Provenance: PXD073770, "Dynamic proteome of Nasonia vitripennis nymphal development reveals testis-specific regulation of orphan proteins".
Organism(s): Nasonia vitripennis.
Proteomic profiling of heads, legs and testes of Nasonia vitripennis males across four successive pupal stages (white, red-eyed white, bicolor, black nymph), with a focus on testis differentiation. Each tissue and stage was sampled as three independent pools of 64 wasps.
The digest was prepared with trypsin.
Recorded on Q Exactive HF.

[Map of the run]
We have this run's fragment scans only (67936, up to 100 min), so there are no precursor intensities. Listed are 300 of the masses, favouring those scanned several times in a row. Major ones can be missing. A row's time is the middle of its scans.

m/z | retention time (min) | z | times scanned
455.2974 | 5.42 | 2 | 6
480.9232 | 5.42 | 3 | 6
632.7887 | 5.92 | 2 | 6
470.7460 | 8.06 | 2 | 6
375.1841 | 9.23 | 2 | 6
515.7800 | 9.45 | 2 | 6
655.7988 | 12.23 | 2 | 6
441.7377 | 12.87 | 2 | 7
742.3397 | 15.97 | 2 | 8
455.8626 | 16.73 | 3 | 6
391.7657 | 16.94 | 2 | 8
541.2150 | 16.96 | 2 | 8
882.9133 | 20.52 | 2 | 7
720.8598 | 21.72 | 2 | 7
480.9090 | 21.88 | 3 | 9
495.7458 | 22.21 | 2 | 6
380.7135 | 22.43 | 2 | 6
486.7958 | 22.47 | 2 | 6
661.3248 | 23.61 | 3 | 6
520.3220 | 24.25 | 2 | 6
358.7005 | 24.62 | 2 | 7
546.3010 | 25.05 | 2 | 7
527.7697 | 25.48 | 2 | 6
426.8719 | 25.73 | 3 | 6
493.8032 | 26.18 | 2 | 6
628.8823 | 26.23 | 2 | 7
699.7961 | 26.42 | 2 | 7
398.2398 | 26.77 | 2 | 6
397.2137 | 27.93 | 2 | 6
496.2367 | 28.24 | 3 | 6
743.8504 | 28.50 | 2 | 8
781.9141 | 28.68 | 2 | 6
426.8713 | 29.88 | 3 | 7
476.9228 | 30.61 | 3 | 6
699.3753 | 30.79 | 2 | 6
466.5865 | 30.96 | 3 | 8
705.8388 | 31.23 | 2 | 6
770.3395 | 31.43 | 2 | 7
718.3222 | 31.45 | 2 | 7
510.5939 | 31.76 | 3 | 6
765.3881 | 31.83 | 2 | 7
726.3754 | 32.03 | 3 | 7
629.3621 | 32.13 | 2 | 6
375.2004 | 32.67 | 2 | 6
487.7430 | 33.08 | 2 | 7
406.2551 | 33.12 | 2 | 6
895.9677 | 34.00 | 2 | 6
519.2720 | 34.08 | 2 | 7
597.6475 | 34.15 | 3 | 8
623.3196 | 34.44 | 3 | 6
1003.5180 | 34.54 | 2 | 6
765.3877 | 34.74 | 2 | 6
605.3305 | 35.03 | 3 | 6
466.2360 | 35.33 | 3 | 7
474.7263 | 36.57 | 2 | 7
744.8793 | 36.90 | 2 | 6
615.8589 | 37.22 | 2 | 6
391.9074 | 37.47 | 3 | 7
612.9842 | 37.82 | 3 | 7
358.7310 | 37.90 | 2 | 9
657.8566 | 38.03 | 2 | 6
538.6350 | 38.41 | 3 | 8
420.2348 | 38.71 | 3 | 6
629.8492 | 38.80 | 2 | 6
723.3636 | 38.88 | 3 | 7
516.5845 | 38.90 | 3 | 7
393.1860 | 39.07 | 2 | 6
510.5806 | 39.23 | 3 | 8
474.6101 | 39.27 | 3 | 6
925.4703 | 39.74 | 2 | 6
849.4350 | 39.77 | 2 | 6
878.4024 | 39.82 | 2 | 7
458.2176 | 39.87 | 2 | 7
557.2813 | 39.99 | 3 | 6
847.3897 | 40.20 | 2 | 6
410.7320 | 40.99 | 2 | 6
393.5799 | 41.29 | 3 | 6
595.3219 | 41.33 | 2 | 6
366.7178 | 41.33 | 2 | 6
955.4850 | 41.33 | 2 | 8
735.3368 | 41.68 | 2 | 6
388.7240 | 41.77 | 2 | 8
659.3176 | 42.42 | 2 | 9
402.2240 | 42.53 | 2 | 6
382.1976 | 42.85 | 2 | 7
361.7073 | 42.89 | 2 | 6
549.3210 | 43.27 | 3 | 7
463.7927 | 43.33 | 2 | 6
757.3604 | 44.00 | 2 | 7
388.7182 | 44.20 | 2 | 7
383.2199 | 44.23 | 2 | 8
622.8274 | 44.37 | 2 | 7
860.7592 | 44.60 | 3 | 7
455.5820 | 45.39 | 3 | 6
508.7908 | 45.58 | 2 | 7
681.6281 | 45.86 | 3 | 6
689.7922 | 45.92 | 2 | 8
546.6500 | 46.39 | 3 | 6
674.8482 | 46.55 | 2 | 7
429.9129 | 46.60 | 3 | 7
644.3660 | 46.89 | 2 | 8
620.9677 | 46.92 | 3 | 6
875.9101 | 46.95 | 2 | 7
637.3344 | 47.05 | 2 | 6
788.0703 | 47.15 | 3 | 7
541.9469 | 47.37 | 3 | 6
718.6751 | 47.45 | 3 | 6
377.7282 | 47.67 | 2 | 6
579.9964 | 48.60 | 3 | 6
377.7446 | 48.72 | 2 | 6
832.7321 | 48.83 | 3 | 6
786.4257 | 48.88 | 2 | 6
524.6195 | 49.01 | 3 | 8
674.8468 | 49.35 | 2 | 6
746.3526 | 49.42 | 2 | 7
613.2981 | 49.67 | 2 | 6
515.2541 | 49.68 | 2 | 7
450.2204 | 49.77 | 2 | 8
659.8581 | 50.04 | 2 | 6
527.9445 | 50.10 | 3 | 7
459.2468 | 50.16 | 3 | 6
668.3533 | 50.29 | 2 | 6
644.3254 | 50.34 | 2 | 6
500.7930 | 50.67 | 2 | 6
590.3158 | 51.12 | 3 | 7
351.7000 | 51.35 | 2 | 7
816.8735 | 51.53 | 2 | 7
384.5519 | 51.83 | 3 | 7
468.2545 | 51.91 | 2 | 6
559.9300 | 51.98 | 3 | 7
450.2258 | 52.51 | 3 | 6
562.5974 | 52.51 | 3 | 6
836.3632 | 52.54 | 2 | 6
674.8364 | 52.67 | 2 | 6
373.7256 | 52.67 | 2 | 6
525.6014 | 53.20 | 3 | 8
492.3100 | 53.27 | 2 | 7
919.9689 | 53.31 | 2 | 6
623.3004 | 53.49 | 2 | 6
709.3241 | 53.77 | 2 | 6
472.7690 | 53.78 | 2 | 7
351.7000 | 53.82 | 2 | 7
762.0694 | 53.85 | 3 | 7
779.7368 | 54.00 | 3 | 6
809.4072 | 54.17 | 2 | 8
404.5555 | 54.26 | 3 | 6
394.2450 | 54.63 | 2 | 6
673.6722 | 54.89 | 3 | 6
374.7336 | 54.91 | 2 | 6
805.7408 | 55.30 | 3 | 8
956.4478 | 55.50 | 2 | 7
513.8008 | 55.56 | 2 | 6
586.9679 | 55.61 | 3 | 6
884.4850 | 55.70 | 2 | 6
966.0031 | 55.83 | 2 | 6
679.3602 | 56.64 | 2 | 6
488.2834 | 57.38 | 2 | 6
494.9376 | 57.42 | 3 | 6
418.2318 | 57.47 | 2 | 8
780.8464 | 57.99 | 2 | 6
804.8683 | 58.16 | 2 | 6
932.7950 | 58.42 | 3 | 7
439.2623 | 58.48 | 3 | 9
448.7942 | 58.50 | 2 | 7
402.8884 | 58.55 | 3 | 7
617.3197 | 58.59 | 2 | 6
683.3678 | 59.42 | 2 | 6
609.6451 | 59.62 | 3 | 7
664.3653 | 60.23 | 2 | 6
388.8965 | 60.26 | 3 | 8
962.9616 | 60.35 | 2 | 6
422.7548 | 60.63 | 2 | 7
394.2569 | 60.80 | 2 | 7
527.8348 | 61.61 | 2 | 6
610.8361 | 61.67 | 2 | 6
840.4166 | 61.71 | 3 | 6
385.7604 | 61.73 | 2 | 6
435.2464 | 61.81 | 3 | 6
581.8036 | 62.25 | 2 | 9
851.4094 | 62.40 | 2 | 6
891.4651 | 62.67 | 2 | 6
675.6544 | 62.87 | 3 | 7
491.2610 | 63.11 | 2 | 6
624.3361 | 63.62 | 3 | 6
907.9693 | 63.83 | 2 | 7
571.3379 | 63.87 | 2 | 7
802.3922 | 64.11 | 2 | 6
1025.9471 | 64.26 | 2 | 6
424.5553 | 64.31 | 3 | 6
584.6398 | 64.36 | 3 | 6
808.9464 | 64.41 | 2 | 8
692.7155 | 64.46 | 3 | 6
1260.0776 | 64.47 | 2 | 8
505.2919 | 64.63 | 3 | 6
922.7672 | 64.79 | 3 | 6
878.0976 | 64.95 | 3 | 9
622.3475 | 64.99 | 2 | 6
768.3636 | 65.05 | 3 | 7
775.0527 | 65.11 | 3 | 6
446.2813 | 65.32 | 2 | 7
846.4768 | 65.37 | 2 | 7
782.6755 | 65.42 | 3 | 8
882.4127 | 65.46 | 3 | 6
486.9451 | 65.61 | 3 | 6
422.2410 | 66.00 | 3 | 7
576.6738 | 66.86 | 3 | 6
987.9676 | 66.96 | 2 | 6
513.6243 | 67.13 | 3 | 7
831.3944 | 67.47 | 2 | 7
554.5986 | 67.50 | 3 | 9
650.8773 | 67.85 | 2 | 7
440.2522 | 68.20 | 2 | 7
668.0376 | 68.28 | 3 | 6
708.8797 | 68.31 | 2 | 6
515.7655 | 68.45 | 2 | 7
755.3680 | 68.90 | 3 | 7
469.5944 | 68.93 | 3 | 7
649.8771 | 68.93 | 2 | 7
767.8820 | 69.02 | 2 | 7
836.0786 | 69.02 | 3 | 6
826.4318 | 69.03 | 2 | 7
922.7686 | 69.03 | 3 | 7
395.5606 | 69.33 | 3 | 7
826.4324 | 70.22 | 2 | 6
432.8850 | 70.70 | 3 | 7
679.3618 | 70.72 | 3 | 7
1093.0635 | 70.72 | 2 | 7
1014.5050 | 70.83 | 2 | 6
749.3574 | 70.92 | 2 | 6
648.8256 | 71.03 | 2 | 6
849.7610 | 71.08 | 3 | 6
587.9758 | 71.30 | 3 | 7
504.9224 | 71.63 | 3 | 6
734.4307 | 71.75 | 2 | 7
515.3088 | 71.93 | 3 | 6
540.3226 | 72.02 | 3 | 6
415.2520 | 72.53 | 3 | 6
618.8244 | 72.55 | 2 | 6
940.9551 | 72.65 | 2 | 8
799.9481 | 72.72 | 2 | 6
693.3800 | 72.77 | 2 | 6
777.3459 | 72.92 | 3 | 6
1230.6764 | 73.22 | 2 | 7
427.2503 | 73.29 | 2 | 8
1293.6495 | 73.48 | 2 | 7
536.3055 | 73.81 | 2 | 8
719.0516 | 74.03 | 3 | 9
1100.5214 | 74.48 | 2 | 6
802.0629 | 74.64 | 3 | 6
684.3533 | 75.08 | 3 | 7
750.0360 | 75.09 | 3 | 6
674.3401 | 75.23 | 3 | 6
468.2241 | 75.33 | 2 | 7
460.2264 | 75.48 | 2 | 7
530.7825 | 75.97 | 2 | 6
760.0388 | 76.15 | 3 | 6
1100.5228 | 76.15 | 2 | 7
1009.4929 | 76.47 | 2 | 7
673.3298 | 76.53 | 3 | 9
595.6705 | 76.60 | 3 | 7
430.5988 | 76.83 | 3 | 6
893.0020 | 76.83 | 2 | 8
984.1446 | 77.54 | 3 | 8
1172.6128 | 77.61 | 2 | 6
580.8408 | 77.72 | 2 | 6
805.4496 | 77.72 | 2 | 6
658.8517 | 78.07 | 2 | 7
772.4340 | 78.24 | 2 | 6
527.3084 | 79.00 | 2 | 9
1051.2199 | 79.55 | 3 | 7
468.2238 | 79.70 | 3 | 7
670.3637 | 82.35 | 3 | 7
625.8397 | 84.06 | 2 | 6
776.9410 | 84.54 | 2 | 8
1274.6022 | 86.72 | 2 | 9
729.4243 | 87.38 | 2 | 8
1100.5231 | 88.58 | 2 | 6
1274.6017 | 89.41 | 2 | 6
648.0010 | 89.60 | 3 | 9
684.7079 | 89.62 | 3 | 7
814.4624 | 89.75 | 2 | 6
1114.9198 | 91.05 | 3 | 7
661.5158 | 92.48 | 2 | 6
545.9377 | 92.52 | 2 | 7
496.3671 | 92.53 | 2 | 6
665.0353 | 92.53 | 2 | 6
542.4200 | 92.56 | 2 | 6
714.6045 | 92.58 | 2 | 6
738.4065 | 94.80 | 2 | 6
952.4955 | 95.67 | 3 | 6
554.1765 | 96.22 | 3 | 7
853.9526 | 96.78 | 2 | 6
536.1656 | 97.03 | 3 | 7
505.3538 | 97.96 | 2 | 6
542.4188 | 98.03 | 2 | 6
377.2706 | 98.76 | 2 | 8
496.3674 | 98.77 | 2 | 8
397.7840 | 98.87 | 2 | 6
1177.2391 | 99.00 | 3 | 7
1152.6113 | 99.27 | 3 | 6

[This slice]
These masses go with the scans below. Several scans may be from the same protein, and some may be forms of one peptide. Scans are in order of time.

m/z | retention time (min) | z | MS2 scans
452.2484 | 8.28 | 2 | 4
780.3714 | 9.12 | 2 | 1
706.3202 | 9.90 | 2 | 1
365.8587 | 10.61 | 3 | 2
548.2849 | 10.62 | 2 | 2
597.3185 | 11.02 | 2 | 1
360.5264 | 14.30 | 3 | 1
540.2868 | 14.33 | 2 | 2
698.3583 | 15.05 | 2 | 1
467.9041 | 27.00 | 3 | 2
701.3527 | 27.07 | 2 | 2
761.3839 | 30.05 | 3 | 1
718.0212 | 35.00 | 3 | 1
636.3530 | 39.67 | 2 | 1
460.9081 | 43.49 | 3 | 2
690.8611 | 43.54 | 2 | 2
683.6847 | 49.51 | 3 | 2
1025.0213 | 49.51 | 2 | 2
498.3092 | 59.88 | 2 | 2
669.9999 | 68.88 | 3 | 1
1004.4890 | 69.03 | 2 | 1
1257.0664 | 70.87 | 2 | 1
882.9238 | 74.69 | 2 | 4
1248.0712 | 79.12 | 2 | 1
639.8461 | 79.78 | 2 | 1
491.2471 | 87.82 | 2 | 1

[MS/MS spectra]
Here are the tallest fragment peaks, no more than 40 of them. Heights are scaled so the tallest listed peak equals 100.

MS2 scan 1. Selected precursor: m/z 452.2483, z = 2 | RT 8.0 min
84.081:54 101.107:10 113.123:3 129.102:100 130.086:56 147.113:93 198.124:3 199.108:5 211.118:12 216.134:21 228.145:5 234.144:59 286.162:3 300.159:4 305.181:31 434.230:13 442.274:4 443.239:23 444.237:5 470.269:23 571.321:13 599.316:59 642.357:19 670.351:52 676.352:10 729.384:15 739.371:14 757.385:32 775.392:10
Top candidate: ARLEEASK
Match probability: 99%
From: Troponin I (A0A7M7QRK2)
Labelled peaks: 147.113: y1; 234.144: y2; 305.181: y3; 434.230: y4; 676.352: y6; 228.145: b2; 470.269: b4; 599.316: b5; 300.159: b5^2; 670.351: b6; 757.385: b7; 129.102: y1-H2O; 130.086: y1-NH3; 216.134: y2-H2O; 211.118: b2-NH3; 739.371: b7-H2O; 442.274: a4; 571.321: a5; 642.357: a6; 729.384: a7; 443.239: precursor-H2O^2; 84.081: imm K-NH3; 101.107: imm K

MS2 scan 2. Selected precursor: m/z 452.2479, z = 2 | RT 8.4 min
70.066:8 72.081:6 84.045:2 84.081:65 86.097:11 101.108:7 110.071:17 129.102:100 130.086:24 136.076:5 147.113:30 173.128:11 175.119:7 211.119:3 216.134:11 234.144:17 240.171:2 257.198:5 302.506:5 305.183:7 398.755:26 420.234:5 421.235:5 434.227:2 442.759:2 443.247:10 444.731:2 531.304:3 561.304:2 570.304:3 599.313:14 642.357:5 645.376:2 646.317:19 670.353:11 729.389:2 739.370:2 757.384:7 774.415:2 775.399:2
The same precursor as scan 1 and at about the same time. Recurring here: that scan's b5, b6, b7, y1, y2, y3 and y4.
Top candidate: ARLEEASK
Match probability: 99%
From: Troponin I (A0A7M7QRK2)
Labelled peaks: 147.113: y1; 234.144: y2; 305.183: y3; 434.227: y4; 599.313: b5; 670.353: b6; 757.384: b7; 129.102: y1-H2O; 130.086: y1-NH3; 216.134: y2-H2O; 211.119: b2-NH3; 739.370: b7-H2O; 642.357: a6; 729.389: a7; 443.247: precursor-H2O^2; 84.045: imm E-H2O; 84.081: imm K-NH3; 86.097: imm L/I; 101.108: imm K

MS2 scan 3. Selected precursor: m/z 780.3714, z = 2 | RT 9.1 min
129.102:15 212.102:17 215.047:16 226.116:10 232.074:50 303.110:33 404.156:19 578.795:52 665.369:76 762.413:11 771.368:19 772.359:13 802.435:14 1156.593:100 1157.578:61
Top candidate: AC[Carbamidomethyl]ATPQEHPGHQVK
Match probability: 90%
From: Uncharacterized protein (A0A7M7QIN9)
Labelled peaks: 665.369: y6; 802.435: y7; 1156.593: y10; 578.795: y10^2; 232.074: b2; 303.110: b3; 404.156: b4; 129.102: y1-H2O; 771.368: precursor-H2O^2; 226.116: PQ internal

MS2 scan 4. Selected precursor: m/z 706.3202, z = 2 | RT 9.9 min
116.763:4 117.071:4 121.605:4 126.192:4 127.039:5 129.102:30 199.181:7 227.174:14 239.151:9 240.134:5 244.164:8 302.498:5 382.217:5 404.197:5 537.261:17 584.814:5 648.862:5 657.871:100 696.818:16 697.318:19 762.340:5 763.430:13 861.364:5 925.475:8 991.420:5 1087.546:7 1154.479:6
Top candidate: QKYNDTEQC[Carbamidomethyl]PK at M+1
Match probability: 99%
From: Uncharacterized protein (A0A7M7QIN9)
Labelled peaks: 244.164: y2; 404.197: y3; 762.340: y6; 991.420: y8; 1154.479: y9; 129.102: y1-H2O; 239.151: b2-H2O; 240.134: b2-NH3; 861.364: b7-H2O; 696.818: precursor-H2O^2; 697.318: precursor-NH3^2

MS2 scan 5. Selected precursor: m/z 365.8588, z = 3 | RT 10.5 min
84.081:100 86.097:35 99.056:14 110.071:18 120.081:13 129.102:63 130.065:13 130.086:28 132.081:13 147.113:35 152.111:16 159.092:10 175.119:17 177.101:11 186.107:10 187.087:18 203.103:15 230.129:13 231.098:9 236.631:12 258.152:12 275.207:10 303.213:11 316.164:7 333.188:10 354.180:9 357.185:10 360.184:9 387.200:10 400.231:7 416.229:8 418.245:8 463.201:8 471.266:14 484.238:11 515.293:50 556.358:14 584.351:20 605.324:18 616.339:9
Top candidate: KGFM[Oxidation]TPDRK
Match probability: 99%
From: Troponin I (A0A7M7QRK2)
Labelled peaks: 147.113: y1; 303.213: y2; 152.111: y2^2; 418.245: y3; 515.293: y4; 258.152: y4^2; 616.339: y5; 484.238: y8^2; 333.188: b3; 129.102: y1-H2O; 130.086: y1-NH3; 400.231: y3-H2O; 316.164: b3-NH3; 416.229: b4-CH4SO; 463.201: b4-NH3; 360.184: precursor-NH3^3; 84.081: imm K-NH3; 120.081: imm F

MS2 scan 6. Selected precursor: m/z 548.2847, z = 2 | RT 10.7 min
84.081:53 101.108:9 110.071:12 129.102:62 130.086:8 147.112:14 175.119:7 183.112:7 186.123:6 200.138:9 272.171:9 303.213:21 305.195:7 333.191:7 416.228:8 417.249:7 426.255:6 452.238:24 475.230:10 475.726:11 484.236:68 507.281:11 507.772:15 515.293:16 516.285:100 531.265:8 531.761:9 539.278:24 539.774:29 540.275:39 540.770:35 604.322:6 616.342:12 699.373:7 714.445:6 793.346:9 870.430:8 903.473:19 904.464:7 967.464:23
The same neutral mass as scan 5, at another charge and at about the same time. Shared peaks include scan 5's b3, y1, y2, y4, y5 and y8^2.
Top candidate: KGFM[Oxidation]TPDRK
Match probability: 99%
From: Troponin I (A0A7M7QRK2)
Labelled peaks: 147.112: y1; 303.213: y2; 515.293: y4; 616.342: y5; 967.464: y8; 484.236: y8^2; 186.123: b2; 333.191: b3; 793.346: b7; 475.230: b8^2; 129.102: y1-H2O; 130.086: y1-NH3; 699.373: y6-CH4SO; 452.238: y8-CH4SO^2; 475.726: y8-NH3^2; 416.228: b4-CH4SO; 101.108: a1; 305.195: a3; 516.285: precursor-CH4SO^2; 539.278: precursor-H2O^2; 539.774: precursor-NH3^2; 84.081: imm K-NH3; 540.275: precursor-NH3^2+i

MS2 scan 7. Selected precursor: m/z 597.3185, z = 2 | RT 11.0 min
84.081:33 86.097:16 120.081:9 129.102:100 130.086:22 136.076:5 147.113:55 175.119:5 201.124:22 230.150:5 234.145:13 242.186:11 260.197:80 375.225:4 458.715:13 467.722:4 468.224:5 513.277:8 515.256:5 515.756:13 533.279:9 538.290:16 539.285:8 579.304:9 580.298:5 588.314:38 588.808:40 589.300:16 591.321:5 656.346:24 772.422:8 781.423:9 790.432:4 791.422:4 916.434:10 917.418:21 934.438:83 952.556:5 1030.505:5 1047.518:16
Top candidate: QKRQDYDLK
Match probability: 90%
Labelled peaks: 147.113: y1; 260.197: y2; 375.225: y3; 538.290: y4; 656.346: b5; 934.438: b7; 467.722: b7^2; 1047.518: b8; 129.102: y1-H2O; 130.086: y1-NH3; 242.186: y2-H2O; 916.434: b7-H2O; 917.418: b7-NH3; 458.715: b7-H2O^2; 515.256: b8-H2O^2; 515.756: b8-NH3^2; 588.314: precursor-H2O^2; 588.808: precursor-NH3^2; 84.081: imm K-NH3; 86.097: imm L/I; 136.076: imm Y; 468.224: b7^2+i

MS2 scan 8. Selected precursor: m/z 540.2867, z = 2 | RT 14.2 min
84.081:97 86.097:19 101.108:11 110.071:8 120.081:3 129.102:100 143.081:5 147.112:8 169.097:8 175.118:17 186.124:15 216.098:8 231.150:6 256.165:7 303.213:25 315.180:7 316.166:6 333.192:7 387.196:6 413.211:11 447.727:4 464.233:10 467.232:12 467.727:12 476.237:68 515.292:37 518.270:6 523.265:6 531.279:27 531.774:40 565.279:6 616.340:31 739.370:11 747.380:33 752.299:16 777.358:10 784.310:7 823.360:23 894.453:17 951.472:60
Against scan 5, this peptide measures about 16.00 Da lighter. Recurring here: that scan's b3, y1, y2, y4 and y5. Shifted by that mass, divided by the ion's charge: scan 5's y8^2 to 476.237.
Top candidate: KGFMTPDRK
Match probability: 99%
From: Troponin I (A0A7M7QRK2)
Labelled peaks: 147.112: y1; 303.213: y2; 515.292: y4; 616.340: y5; 747.380: y6; 894.453: y7; 447.727: y7^2; 951.472: y8; 476.237: y8^2; 186.124: b2; 333.192: b3; 464.233: b4; 565.279: b5; 777.358: b7; 467.232: b8^2; 129.102: y1-H2O; 467.727: y8-NH3^2; 169.097: b2-NH3; 315.180: b3-H2O; 316.166: b3-NH3; 101.108: a1; 531.279: precursor-H2O^2; 531.774: precursor-NH3^2; 84.081: imm K-NH3; 120.081: imm F

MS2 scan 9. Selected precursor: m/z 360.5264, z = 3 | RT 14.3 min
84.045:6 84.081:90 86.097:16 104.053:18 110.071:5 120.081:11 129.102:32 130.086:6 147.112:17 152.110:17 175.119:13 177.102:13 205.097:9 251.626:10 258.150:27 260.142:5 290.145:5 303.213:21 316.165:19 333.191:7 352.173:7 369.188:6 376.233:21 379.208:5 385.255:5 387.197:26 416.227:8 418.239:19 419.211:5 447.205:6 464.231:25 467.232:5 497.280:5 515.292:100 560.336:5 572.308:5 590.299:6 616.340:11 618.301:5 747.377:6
The same neutral mass as scan 8, at another charge and at about the same time. Recurring here: scan 8's b3, b4, b8^2, y1, y2, y4, y5 and y6.
Top candidate: KGFMTPDRK
Match probability: 99%
From: Troponin I (A0A7M7QRK2)
Labelled peaks: 147.112: y1; 303.213: y2; 152.110: y2^2; 418.239: y3; 515.292: y4; 258.150: y4^2; 616.340: y5; 747.377: y6; 333.191: b3; 464.231: b4; 467.232: b8^2; 129.102: y1-H2O; 130.086: y1-NH3; 497.280: y4-H2O; 316.165: b3-NH3; 447.205: b4-NH3; 177.102: GF-CO internal; 205.097: GF internal; 369.188: PDR internal; 84.081: imm K-NH3; 104.053: imm M; 120.081: imm F

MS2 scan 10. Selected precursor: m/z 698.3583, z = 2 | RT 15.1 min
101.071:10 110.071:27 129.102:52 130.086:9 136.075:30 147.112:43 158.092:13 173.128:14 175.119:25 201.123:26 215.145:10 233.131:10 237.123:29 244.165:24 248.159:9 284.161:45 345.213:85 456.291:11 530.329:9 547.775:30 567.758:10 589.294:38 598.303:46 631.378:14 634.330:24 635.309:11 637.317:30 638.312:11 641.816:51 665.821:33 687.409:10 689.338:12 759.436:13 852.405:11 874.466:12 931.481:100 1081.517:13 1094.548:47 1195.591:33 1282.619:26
Top candidate: ISTYGDQTGKPTK
Match probability: 99%
From: Uncharacterized protein (A0A7M7QIN9)
Labelled peaks: 147.112: y1; 248.159: y2; 345.213: y3; 530.329: y5; 631.378: y6; 759.436: y7; 874.466: y8; 931.481: y9; 1094.548: y10; 547.775: y10^2; 1195.591: y11; 598.303: y11^2; 1282.619: y12; 641.816: y12^2; 201.123: b2; 129.102: y1-H2O; 130.086: y1-NH3; 589.294: y11-H2O^2; 284.161: b3-H2O; 173.128: a2; 101.071: imm Q; 136.075: imm Y

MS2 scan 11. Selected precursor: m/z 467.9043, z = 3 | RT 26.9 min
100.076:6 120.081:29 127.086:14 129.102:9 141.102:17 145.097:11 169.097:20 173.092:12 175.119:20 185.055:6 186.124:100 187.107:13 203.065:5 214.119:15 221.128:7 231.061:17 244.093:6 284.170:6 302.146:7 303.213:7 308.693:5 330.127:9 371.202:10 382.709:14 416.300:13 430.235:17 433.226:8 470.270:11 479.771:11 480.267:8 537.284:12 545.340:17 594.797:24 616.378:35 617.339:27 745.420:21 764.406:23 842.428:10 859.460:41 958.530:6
Top candidate: NVDDVNEAELKR
Match probability: 99%
From: a variant or close relative of Troponin I (A0A7M7QRK2)
Labelled peaks: 175.119: y1; 303.213: y2; 416.300: y3; 545.340: y4; 616.378: y5; 308.693: y5^2; 745.420: y6; 859.460: y7; 430.235: y7^2; 958.530: y8; 479.771: y8^2; 537.284: y9^2; 594.797: y10^2; 214.119: b2; 186.124: a2; 203.065: DD-CO internal; 231.061: DD internal; 244.093: NE internal; 330.127: VDD internal
Looks chimeric with: ATFFVSHK [z=2] - 173.092: b2; 284.170: y2; 371.202: y3; 470.270: y4; 617.339: y5; 764.406: y6

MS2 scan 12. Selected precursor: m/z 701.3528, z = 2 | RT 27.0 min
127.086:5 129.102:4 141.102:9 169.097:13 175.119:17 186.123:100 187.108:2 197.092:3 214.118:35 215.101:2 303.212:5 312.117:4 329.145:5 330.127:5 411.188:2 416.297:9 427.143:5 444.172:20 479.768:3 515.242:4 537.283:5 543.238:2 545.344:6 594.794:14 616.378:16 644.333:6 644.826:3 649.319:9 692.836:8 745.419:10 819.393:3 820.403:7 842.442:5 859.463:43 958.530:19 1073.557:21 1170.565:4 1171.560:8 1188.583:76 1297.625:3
The same neutral mass as scan 11, in a different charge state and at about the same time. Recurring here: scan 11's y4, y5, y6, y7, y8, y8^2, y9^2 and y10^2.
Top candidate: NVDDVNEAELKR
Match probability: 99%
From: a variant or close relative of Troponin I (A0A7M7QRK2)
Labelled peaks: 175.119: y1; 303.212: y2; 416.297: y3; 545.344: y4; 616.378: y5; 745.419: y6; 859.463: y7; 958.530: y8; 479.768: y8^2; 1073.557: y9; 537.283: y9^2; 1188.583: y10; 594.794: y10^2; 644.333: y11^2; 214.118: b2; 329.145: b3; 444.172: b4; 543.238: b5; 842.442: y7-NH3; 1170.565: y10-H2O; 1171.560: y10-NH3; 197.092: b2-NH3; 312.117: b3-NH3; 427.143: b4-NH3; 186.123: a2; 515.242: a5; 692.836: precursor-NH3^2; 187.108: VD-CO internal; 215.101: VD internal; 330.127: VDD internal

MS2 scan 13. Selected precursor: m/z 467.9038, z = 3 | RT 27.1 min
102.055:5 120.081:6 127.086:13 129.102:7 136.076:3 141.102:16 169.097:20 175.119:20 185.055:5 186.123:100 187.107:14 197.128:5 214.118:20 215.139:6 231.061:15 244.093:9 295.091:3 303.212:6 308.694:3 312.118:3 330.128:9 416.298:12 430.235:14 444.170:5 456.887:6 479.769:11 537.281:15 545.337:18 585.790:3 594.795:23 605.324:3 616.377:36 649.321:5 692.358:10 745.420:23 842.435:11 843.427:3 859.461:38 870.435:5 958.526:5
Same neutral mass as scan 12, in a different charge state and at about the same time. Shared peaks include scan 12's y4, y5, y6, y7, y8, y8^2, y9^2 and y10^2.
Top candidate: NVDDVNEAELKR
Match probability: 99%
From: a variant or close relative of Troponin I (A0A7M7QRK2)
Labelled peaks: 175.119: y1; 303.212: y2; 416.298: y3; 545.337: y4; 616.377: y5; 308.694: y5^2; 745.420: y6; 859.461: y7; 430.235: y7^2; 958.526: y8; 479.769: y8^2; 537.281: y9^2; 594.795: y10^2; 214.118: b2; 444.170: b4; 842.435: y7-NH3; 585.790: y10-H2O^2; 312.118: b3-NH3; 186.123: a2; 231.061: DD internal; 244.093: NE internal; 330.128: VDD internal; 102.055: imm E

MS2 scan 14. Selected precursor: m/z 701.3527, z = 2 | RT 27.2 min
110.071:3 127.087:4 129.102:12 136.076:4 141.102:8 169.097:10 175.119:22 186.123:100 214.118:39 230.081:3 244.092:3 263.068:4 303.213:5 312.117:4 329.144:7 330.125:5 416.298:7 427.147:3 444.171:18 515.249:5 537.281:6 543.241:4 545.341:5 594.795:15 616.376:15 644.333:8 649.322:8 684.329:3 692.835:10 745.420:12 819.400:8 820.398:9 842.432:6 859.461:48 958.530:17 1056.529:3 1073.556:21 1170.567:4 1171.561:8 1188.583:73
The same precursor as scan 12 and at about the same time. Recurring here: scan 12's y6, y7, y8, y9, y9^2, y10, y10^2 and y11^2.
Top candidate: NVDDVNEAELKR
Match probability: 99%
From: a variant or close relative of Troponin I (A0A7M7QRK2)
Labelled peaks: 175.119: y1; 303.213: y2; 416.298: y3; 545.341: y4; 616.376: y5; 745.420: y6; 859.461: y7; 958.530: y8; 1073.556: y9; 537.281: y9^2; 1188.583: y10; 594.795: y10^2; 644.333: y11^2; 214.118: b2; 329.144: b3; 444.171: b4; 543.241: b5; 842.432: y7-NH3; 1056.529: y9-NH3; 1170.567: y10-H2O; 1171.561: y10-NH3; 312.117: b3-NH3; 427.147: b4-NH3; 186.123: a2; 515.249: a5; 692.835: precursor-NH3^2; 244.092: NE internal

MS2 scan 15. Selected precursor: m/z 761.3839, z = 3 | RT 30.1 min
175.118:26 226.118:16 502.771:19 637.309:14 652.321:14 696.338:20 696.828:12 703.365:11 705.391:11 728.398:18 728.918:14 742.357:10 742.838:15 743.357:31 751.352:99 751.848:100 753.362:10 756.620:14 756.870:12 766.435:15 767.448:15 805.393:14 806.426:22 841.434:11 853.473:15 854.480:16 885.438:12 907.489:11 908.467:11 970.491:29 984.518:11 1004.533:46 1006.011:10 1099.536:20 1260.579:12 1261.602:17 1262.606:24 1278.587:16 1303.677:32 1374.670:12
Top candidate: SSPAGISNGHAPTTPTTTTTVQR
Match probability: 90%
From: RBR-type E3 ubiquitin transferase (A0A7M7Q6J8)
Labelled peaks: 175.118: y1; 705.391: y6; 806.426: y7; 907.489: y8; 1004.533: y9; 502.771: y9^2; 1303.677: y12; 885.438: y17^2; 970.491: y19^2; 1006.011: y20^2; 703.365: y21^3; 1278.587: b14; 696.338: b8-H2O; 1260.579: b14-H2O; 226.118: PAG internal

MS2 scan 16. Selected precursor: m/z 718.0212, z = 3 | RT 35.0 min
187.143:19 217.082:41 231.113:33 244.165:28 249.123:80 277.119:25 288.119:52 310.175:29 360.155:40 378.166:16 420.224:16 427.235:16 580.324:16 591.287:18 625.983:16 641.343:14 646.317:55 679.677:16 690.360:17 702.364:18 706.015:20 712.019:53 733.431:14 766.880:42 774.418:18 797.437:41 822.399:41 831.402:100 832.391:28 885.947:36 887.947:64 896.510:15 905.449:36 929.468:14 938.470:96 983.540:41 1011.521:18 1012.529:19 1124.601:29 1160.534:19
Top candidate: EFTLEEEDKEKKPEWSK
Match probability: 99%
From: a variant or close relative of Troponin I (A0A7M7QRK2)
Labelled peaks: 420.224: y3; 646.317: y5; 774.418: y6; 580.324: y9^2; 702.364: y11^2; 766.880: y12^2; 831.402: y13^2; 887.947: y14^2; 938.470: y15^2; 625.983: y15^3; 277.119: b2; 378.166: b3; 822.399: y13-H2O^2; 929.468: y15-H2O^2; 360.155: b3-H2O; 249.123: a2; 712.019: precursor-H2O^3

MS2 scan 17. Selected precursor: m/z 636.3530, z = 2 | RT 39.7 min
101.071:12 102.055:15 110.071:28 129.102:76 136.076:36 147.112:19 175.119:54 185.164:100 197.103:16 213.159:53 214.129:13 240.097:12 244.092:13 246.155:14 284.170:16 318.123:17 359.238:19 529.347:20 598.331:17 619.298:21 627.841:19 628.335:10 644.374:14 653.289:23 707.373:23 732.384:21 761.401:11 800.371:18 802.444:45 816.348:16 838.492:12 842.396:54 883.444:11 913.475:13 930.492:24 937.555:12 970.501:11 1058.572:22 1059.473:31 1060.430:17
Top candidate: VLEQGTDAVIAR
Match probability: 95%
From: isoleucine--tRNA ligase (A0A7M6W5J3)
Labelled peaks: 175.119: y1; 246.155: y2; 359.238: y3; 529.347: y5; 644.374: y6; 802.444: y8; 930.492: y9; 213.159: b2; 628.335: b6; 913.475: b9; 185.164: a2; 627.841: precursor-NH3^2; 101.071: imm Q; 102.055: imm E
Looks chimeric with: GRLNVLANVC[Carbamidomethyl]R [z=2] - 214.129: b2; 619.298: y5; 732.384: y6; 838.492: b8; 937.555: b9; 1058.572: y9

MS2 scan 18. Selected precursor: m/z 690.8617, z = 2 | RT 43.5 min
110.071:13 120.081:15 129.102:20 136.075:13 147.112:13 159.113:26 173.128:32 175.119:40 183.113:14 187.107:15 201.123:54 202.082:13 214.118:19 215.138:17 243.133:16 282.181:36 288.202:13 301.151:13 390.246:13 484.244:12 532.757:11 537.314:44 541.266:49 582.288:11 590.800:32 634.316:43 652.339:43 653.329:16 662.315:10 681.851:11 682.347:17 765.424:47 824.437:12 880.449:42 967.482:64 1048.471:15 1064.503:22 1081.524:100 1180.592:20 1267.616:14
Top candidate: LSVNSDIDFSKR
Match probability: 99%
From: Large ribosomal subunit protein eL22 (100115956, A0A7M7LL95)
Labelled peaks: 175.119: y1; 390.246: y3; 537.314: y4; 652.339: y5; 765.424: y6; 880.449: y7; 967.482: y8; 484.244: y8^2; 1081.524: y9; 541.266: y9^2; 1180.592: y10; 590.800: y10^2; 1267.616: y11; 634.316: y11^2; 201.123: b2; 1064.503: y9-NH3; 532.757: y9-NH3^2; 582.288: y10-NH3^2; 183.113: b2-H2O; 282.181: b3-H2O; 173.128: a2; 681.851: precursor-H2O^2; 682.347: precursor-NH3^2; 159.113: SV-CO internal; 187.107: SV internal; 202.082: NS internal; 214.118: VN internal; 301.151: SVN internal; 120.081: imm F

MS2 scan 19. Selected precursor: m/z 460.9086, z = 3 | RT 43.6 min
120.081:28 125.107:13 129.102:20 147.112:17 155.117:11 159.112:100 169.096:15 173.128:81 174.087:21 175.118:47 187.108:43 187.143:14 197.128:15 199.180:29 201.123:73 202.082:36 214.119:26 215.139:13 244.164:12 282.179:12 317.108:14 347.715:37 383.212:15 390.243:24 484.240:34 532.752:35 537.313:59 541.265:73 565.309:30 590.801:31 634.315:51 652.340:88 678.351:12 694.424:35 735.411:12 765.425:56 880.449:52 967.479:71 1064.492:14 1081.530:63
Same neutral mass as scan 18, in a different charge state and at about the same time. Recurring here: that scan's y6, y7, y8, y8^2, y9, y9^2, y10^2 and y11^2.
Top candidate: LSVNSDIDFSKR
Match probability: 99%
From: Large ribosomal subunit protein eL22 (100115956, A0A7M7LL95)
Labelled peaks: 175.118: y1; 390.243: y3; 537.313: y4; 652.340: y5; 765.425: y6; 383.212: y6^2; 880.449: y7; 967.479: y8; 484.240: y8^2; 1081.530: y9; 541.265: y9^2; 590.801: y10^2; 634.315: y11^2; 201.123: b2; 1064.492: y9-NH3; 532.752: y9-NH3^2; 282.179: b3-H2O; 173.128: a2; 159.112: SV-CO internal; 169.096: SV-H2O internal; 174.087: NS-CO internal; 187.108: SV internal; 202.082: NS internal; 214.119: VN internal; 317.108: NSD internal; 120.081: imm F

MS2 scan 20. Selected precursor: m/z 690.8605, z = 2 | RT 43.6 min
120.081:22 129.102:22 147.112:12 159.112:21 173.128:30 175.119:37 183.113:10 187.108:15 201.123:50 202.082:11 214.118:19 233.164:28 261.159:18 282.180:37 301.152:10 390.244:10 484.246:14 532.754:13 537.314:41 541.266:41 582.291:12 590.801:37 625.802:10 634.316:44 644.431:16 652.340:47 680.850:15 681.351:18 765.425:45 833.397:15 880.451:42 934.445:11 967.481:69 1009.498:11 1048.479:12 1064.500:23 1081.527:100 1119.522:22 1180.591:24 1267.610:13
Same precursor as scan 18 and at about the same time. The peaks in common include scan 18's y7, y8, y8^2, y9, y9^2, y10, y10^2 and y11^2.
Top candidate: LSVNSDIDFSKR
Match probability: 99%
From: Large ribosomal subunit protein eL22 (100115956, A0A7M7LL95)
Labelled peaks: 175.119: y1; 390.244: y3; 537.314: y4; 652.340: y5; 765.425: y6; 880.451: y7; 967.481: y8; 484.246: y8^2; 1081.527: y9; 541.266: y9^2; 1180.591: y10; 590.801: y10^2; 634.316: y11^2; 201.123: b2; 1064.500: y9-NH3; 532.754: y9-NH3^2; 582.291: y10-NH3^2; 625.802: y11-NH3^2; 183.113: b2-H2O; 282.180: b3-H2O; 173.128: a2; 159.112: SV-CO internal; 187.108: SV internal; 202.082: NS internal; 214.118: VN internal; 301.152: SVN internal; 120.081: imm F

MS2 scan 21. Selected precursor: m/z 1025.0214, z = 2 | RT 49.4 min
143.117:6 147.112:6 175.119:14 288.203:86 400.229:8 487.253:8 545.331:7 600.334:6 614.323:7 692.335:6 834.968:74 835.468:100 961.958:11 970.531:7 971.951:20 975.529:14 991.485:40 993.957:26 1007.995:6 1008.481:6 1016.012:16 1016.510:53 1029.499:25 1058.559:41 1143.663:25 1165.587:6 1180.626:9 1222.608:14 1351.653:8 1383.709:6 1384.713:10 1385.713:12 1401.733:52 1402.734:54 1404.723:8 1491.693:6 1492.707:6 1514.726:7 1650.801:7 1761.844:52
Top candidate: KRDYEIADLNSQVNDLR
Match probability: 90%
From: a variant or close relative of Troponin I (A0A7M7QRK2)
Labelled peaks: 175.119: y1; 288.203: y2; 1058.559: y9; 400.229: b3; 692.335: b5; 991.485: b8; 1761.844: b15; 1016.012: precursor-H2O^2; 1016.510: precursor-NH3^2

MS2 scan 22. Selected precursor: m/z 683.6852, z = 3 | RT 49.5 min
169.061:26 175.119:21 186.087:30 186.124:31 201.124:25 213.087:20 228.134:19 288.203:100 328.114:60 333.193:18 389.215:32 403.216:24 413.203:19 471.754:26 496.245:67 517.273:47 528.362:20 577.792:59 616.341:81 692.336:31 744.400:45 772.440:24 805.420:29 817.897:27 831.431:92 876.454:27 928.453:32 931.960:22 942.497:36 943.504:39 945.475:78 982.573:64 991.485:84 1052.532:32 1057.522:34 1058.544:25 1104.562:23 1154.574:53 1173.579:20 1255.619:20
Same neutral mass as scan 21, in a different charge state and at about the same time. The peaks in common include scan 21's b5, b8, y1 and y2.
Top candidate: KRDYEIADLNSQVNDLR
Match probability: 99%
From: a variant or close relative of Troponin I (A0A7M7QRK2)
Labelled peaks: 175.119: y1; 288.203: y2; 517.273: y4; 616.341: y5; 744.400: y6; 831.431: y7; 945.475: y8; 1173.579: y10; 692.336: b5; 805.420: b6; 403.216: b6^2; 876.454: b7; 991.485: b8; 496.245: b8^2; 1104.562: b9; 928.453: y8-NH3; 228.134: LN internal

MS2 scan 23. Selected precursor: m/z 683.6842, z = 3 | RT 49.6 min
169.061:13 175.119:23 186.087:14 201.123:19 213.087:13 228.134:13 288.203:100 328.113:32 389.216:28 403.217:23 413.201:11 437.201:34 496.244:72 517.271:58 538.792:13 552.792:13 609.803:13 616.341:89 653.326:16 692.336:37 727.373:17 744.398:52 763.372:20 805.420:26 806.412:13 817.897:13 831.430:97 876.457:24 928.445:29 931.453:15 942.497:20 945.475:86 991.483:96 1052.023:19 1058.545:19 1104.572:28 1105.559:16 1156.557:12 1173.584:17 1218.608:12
Same neutral mass as scan 21, at another charge and at about the same time. The peaks in common include scan 21's b5, b8, y1 and y2.
Top candidate: KRDYEIADLNSQVNDLR
Match probability: 99%
From: a variant or close relative of Troponin I (A0A7M7QRK2)
Labelled peaks: 175.119: y1; 288.203: y2; 517.271: y4; 616.341: y5; 744.398: y6; 831.430: y7; 945.475: y8; 1173.584: y10; 692.336: b5; 805.420: b6; 403.217: b6^2; 876.457: b7; 991.483: b8; 496.244: b8^2; 1104.572: b9; 552.792: b9^2; 1218.608: b10; 609.803: b10^2; 653.326: b11^2; 727.373: y6-NH3; 928.445: y8-NH3; 1156.557: y10-NH3; 228.134: LN internal

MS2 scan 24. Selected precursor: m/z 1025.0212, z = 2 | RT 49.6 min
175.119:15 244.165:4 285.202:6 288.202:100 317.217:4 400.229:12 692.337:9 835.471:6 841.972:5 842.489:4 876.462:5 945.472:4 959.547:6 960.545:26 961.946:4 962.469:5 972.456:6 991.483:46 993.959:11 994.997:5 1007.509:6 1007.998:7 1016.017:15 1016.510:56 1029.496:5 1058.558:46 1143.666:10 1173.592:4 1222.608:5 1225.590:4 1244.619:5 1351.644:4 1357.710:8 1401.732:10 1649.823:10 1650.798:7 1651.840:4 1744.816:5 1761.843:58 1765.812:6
The same precursor as scan 21 and at about the same time. The peaks in common include scan 21's b3, b5, b8, b15, y1, y2 and y9.
Top candidate: KRDYEIADLNSQVNDLR
Match probability: 99%
From: a variant or close relative of Troponin I (A0A7M7QRK2)
Labelled peaks: 175.119: y1; 288.202: y2; 945.472: y8; 1058.558: y9; 1173.592: y10; 1244.619: y11; 1357.710: y12; 1649.823: y14; 285.202: b2; 400.229: b3; 692.337: b5; 876.462: b7; 991.483: b8; 1761.843: b15; 1744.816: b15-NH3; 1016.017: precursor-H2O^2; 1016.510: precursor-NH3^2

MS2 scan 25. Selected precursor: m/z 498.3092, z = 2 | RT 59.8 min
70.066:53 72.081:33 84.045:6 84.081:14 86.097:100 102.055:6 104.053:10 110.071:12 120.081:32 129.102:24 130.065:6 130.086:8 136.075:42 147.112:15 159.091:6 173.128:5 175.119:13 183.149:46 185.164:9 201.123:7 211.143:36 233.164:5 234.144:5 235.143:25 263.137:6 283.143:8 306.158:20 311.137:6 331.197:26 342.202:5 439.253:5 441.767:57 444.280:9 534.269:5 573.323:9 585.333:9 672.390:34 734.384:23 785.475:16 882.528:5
Top candidate: LPIVELPSK
Match probability: 99%
From: isoleucine--tRNA ligase (A0A7M6W5J3)
Labelled peaks: 147.112: y1; 234.144: y2; 331.197: y3; 444.280: y4; 573.323: y5; 672.390: y6; 785.475: y7; 882.528: y8; 441.767: y8^2; 211.143: b2; 129.102: y1-H2O; 130.086: y1-NH3; 183.149: a2; 342.202: IVE internal; 439.253: PIVE internal; 70.066: imm P; 72.081: imm V; 84.045: imm E-H2O; 84.081: imm K-NH3; 86.097: imm L/I; 102.055: imm E

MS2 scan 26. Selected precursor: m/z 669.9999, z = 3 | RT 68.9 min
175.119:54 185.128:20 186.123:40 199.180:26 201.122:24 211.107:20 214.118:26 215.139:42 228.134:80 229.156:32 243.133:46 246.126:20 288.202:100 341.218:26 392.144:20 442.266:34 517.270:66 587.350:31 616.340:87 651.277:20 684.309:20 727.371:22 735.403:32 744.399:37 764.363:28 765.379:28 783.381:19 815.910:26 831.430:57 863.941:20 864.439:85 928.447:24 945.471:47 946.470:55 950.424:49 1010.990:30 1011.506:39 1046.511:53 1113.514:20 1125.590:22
Top candidate: MKDFEIADLNSQVNDLR
Match probability: 99%
From: a variant or close relative of Troponin I (A0A7M7QRK2)
Labelled peaks: 175.119: y1; 288.202: y2; 517.270: y4; 616.340: y5; 744.399: y6; 831.430: y7; 945.471: y8; 651.277: b5; 764.363: b6; 950.424: b8; 727.371: y6-NH3; 928.447: y8-NH3; 392.144: DFE internal; 946.470: y8+i

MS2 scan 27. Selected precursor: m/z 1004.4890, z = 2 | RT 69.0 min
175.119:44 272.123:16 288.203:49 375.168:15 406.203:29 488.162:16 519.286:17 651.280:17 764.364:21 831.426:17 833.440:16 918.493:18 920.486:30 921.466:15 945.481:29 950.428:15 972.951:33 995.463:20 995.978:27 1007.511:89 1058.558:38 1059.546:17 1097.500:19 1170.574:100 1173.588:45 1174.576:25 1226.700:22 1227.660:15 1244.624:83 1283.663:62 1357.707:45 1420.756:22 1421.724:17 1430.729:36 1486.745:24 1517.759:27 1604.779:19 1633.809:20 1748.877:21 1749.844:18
Same neutral mass as scan 26, in a different charge state and at about the same time. Recurring here: that scan's b5, b6, b8, y1, y2, y7 and y8.
Top candidate: MKDFEIADLNSQVNDLR
Match probability: 90%
From: a variant or close relative of Troponin I (A0A7M7QRK2)
Labelled peaks: 175.119: y1; 288.203: y2; 831.426: y7; 945.481: y8; 1058.558: y9; 1173.588: y10; 1244.624: y11; 1357.707: y12; 1486.745: y13; 1633.809: y14; 375.168: b3; 651.280: b5; 764.364: b6; 950.428: b8; 995.978: precursor-NH3^2

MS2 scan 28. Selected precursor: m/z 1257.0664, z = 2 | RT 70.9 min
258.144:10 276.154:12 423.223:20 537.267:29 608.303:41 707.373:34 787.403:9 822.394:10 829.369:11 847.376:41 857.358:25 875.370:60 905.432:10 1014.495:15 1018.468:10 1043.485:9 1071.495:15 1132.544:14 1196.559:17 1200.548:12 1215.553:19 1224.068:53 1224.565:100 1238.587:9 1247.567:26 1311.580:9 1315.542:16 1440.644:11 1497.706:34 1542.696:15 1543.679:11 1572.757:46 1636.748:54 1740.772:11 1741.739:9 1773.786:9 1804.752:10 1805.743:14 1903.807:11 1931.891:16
Top candidate: FTIDC[Carbamidomethyl]THPVEDNIM[Oxidation]DVANFEK at M+2
Match probability: 99%
From: Large ribosomal subunit protein eL22 (100115956, A0A7M7LL95)
Labelled peaks: 276.154: y2; 423.223: y3; 537.267: y4; 608.303: y5; 707.373: y6; 822.394: y7; 1196.559: y10; 1311.580: y11; 1440.644: y12; 1636.748: y14; 1773.786: y15; 875.370: b7; 1071.495: b9; 1200.548: b10; 1315.542: b11; 1542.696: b13; 1804.752: b15; 1903.807: b16; 258.144: y2-H2O; 905.432: y8-CH4SO; 1572.757: y14-CH4SO; 857.358: b7-H2O; 847.376: a7; 1224.068: precursor-CH4SO^2; 1247.567: precursor-NH3^2; 1224.565: precursor-CH4SO^2+i; 1805.743: b15+i

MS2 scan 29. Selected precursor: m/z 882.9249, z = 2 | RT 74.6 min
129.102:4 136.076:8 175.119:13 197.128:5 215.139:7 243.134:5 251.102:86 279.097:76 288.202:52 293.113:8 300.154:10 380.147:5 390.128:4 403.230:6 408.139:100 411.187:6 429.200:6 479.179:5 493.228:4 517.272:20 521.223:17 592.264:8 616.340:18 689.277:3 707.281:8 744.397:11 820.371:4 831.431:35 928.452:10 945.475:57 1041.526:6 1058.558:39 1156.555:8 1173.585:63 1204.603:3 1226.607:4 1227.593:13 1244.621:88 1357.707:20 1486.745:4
Relative to scan 24, this peptide measures about 284.19 Da lighter. The peaks in common include scan 24's y1, y2, y8, y9, y10, y11 and y12. Moved by the same mass: scan 24's b5 to 408.139 (b3 here), b7 to 592.264 (b5 here), b8 to 707.281 (b6 here).
Top candidate: DYEIADLNSQVNDLR
Match probability: 99%
From: a variant or close relative of Troponin I (A0A7M7QRK2)
Labelled peaks: 175.119: y1; 288.202: y2; 403.230: y3; 517.272: y4; 616.340: y5; 744.397: y6; 831.431: y7; 945.475: y8; 1058.558: y9; 1173.585: y10; 1244.621: y11; 1357.707: y12; 1486.745: y13; 279.097: b2; 408.139: b3; 521.223: b4; 592.264: b5; 707.281: b6; 820.371: b7; 928.452: y8-NH3; 1041.526: y9-NH3; 1156.555: y10-NH3; 1226.607: y11-H2O; 1227.593: y11-NH3; 390.128: b3-H2O; 689.277: b6-H2O; 251.102: a2; 380.147: a3; 493.228: a4; 215.139: EI-CO internal; 243.134: EI internal; 293.113: YE internal; 300.154: IAD internal; 429.200: EIAD internal; 136.076: imm Y

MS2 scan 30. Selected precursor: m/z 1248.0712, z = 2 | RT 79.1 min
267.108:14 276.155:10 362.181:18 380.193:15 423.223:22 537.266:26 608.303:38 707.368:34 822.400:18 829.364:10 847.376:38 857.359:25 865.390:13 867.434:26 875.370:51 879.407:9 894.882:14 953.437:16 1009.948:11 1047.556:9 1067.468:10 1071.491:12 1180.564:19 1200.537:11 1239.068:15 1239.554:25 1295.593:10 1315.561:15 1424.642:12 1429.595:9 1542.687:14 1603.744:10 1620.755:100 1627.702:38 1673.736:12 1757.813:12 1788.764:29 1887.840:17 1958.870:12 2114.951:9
Top candidate: FTIDC[Carbamidomethyl]THPVEDNIMDVANFEK
Match probability: 90%
From: Large ribosomal subunit protein eL22 (100115956, A0A7M7LL95)
Labelled peaks: 276.155: y2; 423.223: y3; 537.266: y4; 608.303: y5; 707.368: y6; 822.400: y7; 953.437: y8; 1180.564: y10; 1295.593: y11; 1424.642: y12; 1620.755: y14; 1757.813: y15; 879.407: y15^2; 1009.948: y17^2; 1067.468: y18^2; 875.370: b7; 1071.491: b9; 1200.537: b10; 1315.561: b11; 1429.595: b12; 1542.687: b13; 1673.736: b14; 1788.764: b15; 894.882: b15^2; 1887.840: b16; 1958.870: b17; 1603.744: y14-NH3; 857.359: b7-H2O; 847.376: a7; 1239.068: precursor-H2O^2; 1239.554: precursor-NH3^2

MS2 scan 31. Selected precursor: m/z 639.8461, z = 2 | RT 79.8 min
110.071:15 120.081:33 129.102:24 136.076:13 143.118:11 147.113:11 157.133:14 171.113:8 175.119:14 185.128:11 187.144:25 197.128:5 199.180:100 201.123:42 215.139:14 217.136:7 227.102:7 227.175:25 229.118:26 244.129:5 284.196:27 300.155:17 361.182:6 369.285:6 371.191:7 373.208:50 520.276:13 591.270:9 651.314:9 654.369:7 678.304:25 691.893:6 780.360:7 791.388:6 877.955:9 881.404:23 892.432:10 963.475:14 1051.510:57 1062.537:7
Top candidate: LIGLTEMFPEK at M+1
Match probability: 99%
From: Mitochondrial import receptor subunit TOM22 homolog (100113711, A0A7M7G1J2)
Labelled peaks: 147.113: y1; 373.208: y3; 520.276: y4; 651.314: y5; 780.360: y6; 881.404: y7; 1051.510: y9; 227.175: b2; 284.196: b3; 129.102: y1-H2O; 199.180: a2; 143.118: IG-CO internal; 171.113: IG internal; 187.144: LT-CO internal; 197.128: LT-H2O internal; 215.139: LT internal; 227.102: PE internal; 120.081: imm F

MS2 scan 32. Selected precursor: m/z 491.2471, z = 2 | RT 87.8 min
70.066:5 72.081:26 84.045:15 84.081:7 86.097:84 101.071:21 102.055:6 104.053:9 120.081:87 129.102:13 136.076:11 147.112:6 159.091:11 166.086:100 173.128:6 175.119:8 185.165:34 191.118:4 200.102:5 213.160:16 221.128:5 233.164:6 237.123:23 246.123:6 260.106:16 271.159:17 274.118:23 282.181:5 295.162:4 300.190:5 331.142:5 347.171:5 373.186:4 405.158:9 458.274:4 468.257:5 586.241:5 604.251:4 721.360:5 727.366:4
Top candidate: unknown

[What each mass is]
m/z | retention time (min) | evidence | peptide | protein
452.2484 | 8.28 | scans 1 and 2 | ARLEEASK | Troponin I (A0A7M7QRK2)
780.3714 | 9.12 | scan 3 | AC[Carbamidomethyl]ATPQEHPGHQVK | Uncharacterized protein (A0A7M7QIN9)
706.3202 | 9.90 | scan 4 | QKYNDTEQC[Carbamidomethyl]PK at M+1 | Uncharacterized protein (A0A7M7QIN9)
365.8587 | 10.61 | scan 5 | KGFM[Oxidation]TPDRK | Troponin I (A0A7M7QRK2)
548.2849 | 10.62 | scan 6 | KGFM[Oxidation]TPDRK | Troponin I (A0A7M7QRK2)
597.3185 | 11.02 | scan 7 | QKRQDYDLK | -
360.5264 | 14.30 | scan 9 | KGFMTPDRK | Troponin I (A0A7M7QRK2)
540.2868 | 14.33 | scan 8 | KGFMTPDRK | Troponin I (A0A7M7QRK2)
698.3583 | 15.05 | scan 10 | ISTYGDQTGKPTK | Uncharacterized protein (A0A7M7QIN9)
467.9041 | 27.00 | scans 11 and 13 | NVDDVNEAELKR | a variant or close relative of Troponin I (A0A7M7QRK2)
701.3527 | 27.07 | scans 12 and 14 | NVDDVNEAELKR | a variant or close relative of Troponin I (A0A7M7QRK2)
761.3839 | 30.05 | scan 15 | SSPAGISNGHAPTTPTTTTTVQR | RBR-type E3 ubiquitin transferase (A0A7M7Q6J8)
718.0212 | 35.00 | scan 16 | EFTLEEEDKEKKPEWSK | a variant or close relative of Troponin I (A0A7M7QRK2)
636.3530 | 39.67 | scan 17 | VLEQGTDAVIAR | isoleucine--tRNA ligase (A0A7M6W5J3)
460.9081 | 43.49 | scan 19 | LSVNSDIDFSKR | Large ribosomal subunit protein eL22 (A0A7M7LL95)
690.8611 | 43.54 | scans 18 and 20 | LSVNSDIDFSKR | Large ribosomal subunit protein eL22 (A0A7M7LL95)
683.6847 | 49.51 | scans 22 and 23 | KRDYEIADLNSQVNDLR | a variant or close relative of Troponin I (A0A7M7QRK2)
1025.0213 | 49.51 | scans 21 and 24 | KRDYEIADLNSQVNDLR | a variant or close relative of Troponin I (A0A7M7QRK2)
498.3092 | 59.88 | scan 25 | LPIVELPSK | isoleucine--tRNA ligase (A0A7M6W5J3)
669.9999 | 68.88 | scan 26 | MKDFEIADLNSQVNDLR | a variant or close relative of Troponin I (A0A7M7QRK2)
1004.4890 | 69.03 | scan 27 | MKDFEIADLNSQVNDLR | a variant or close relative of Troponin I (A0A7M7QRK2)
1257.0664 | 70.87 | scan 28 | FTIDC[Carbamidomethyl]THPVEDNIM[Oxidation]DVANFEK at M+2 | Large ribosomal subunit protein eL22 (A0A7M7LL95)
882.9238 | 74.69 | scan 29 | DYEIADLNSQVNDLR | a variant or close relative of Troponin I (A0A7M7QRK2)
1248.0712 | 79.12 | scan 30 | FTIDC[Carbamidomethyl]THPVEDNIMDVANFEK | Large ribosomal subunit protein eL22 (A0A7M7LL95)
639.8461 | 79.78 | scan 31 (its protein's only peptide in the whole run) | LIGLTEMFPEK at M+1 | Mitochondrial import receptor subunit TOM22 homolog (A0A7M7G1J2) (rests on one peptide)
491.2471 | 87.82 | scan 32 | unknown | -

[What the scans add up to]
- Scans 1, 2, 5, 6, 8, 9, 11, 12, 13, 14, 16, 21, 22, 23, 24, 26, 27 and 29: 7 peptides of Troponin I (A0A7M7QRK2) or of its close relatives.
- Scans 3, 4 and 10: 3 peptides of Uncharacterized protein (A0A7M7QIN9). These scans cover residues 54-64, 164-177 and 641-653 of its 663 residues.
- Scans 17 and 25: 2 peptides of isoleucine--tRNA ligase (A0A7M6W5J3). These scans cover residues 254-262 and 411-422 of its 960 residues.
- Scans 18, 19, 20, 28 and 30: 2 peptides of Large ribosomal subunit protein eL22 (100115956, A0A7M7LL95). These scans cover residues 34-54 and 82-93 of its 141 residues.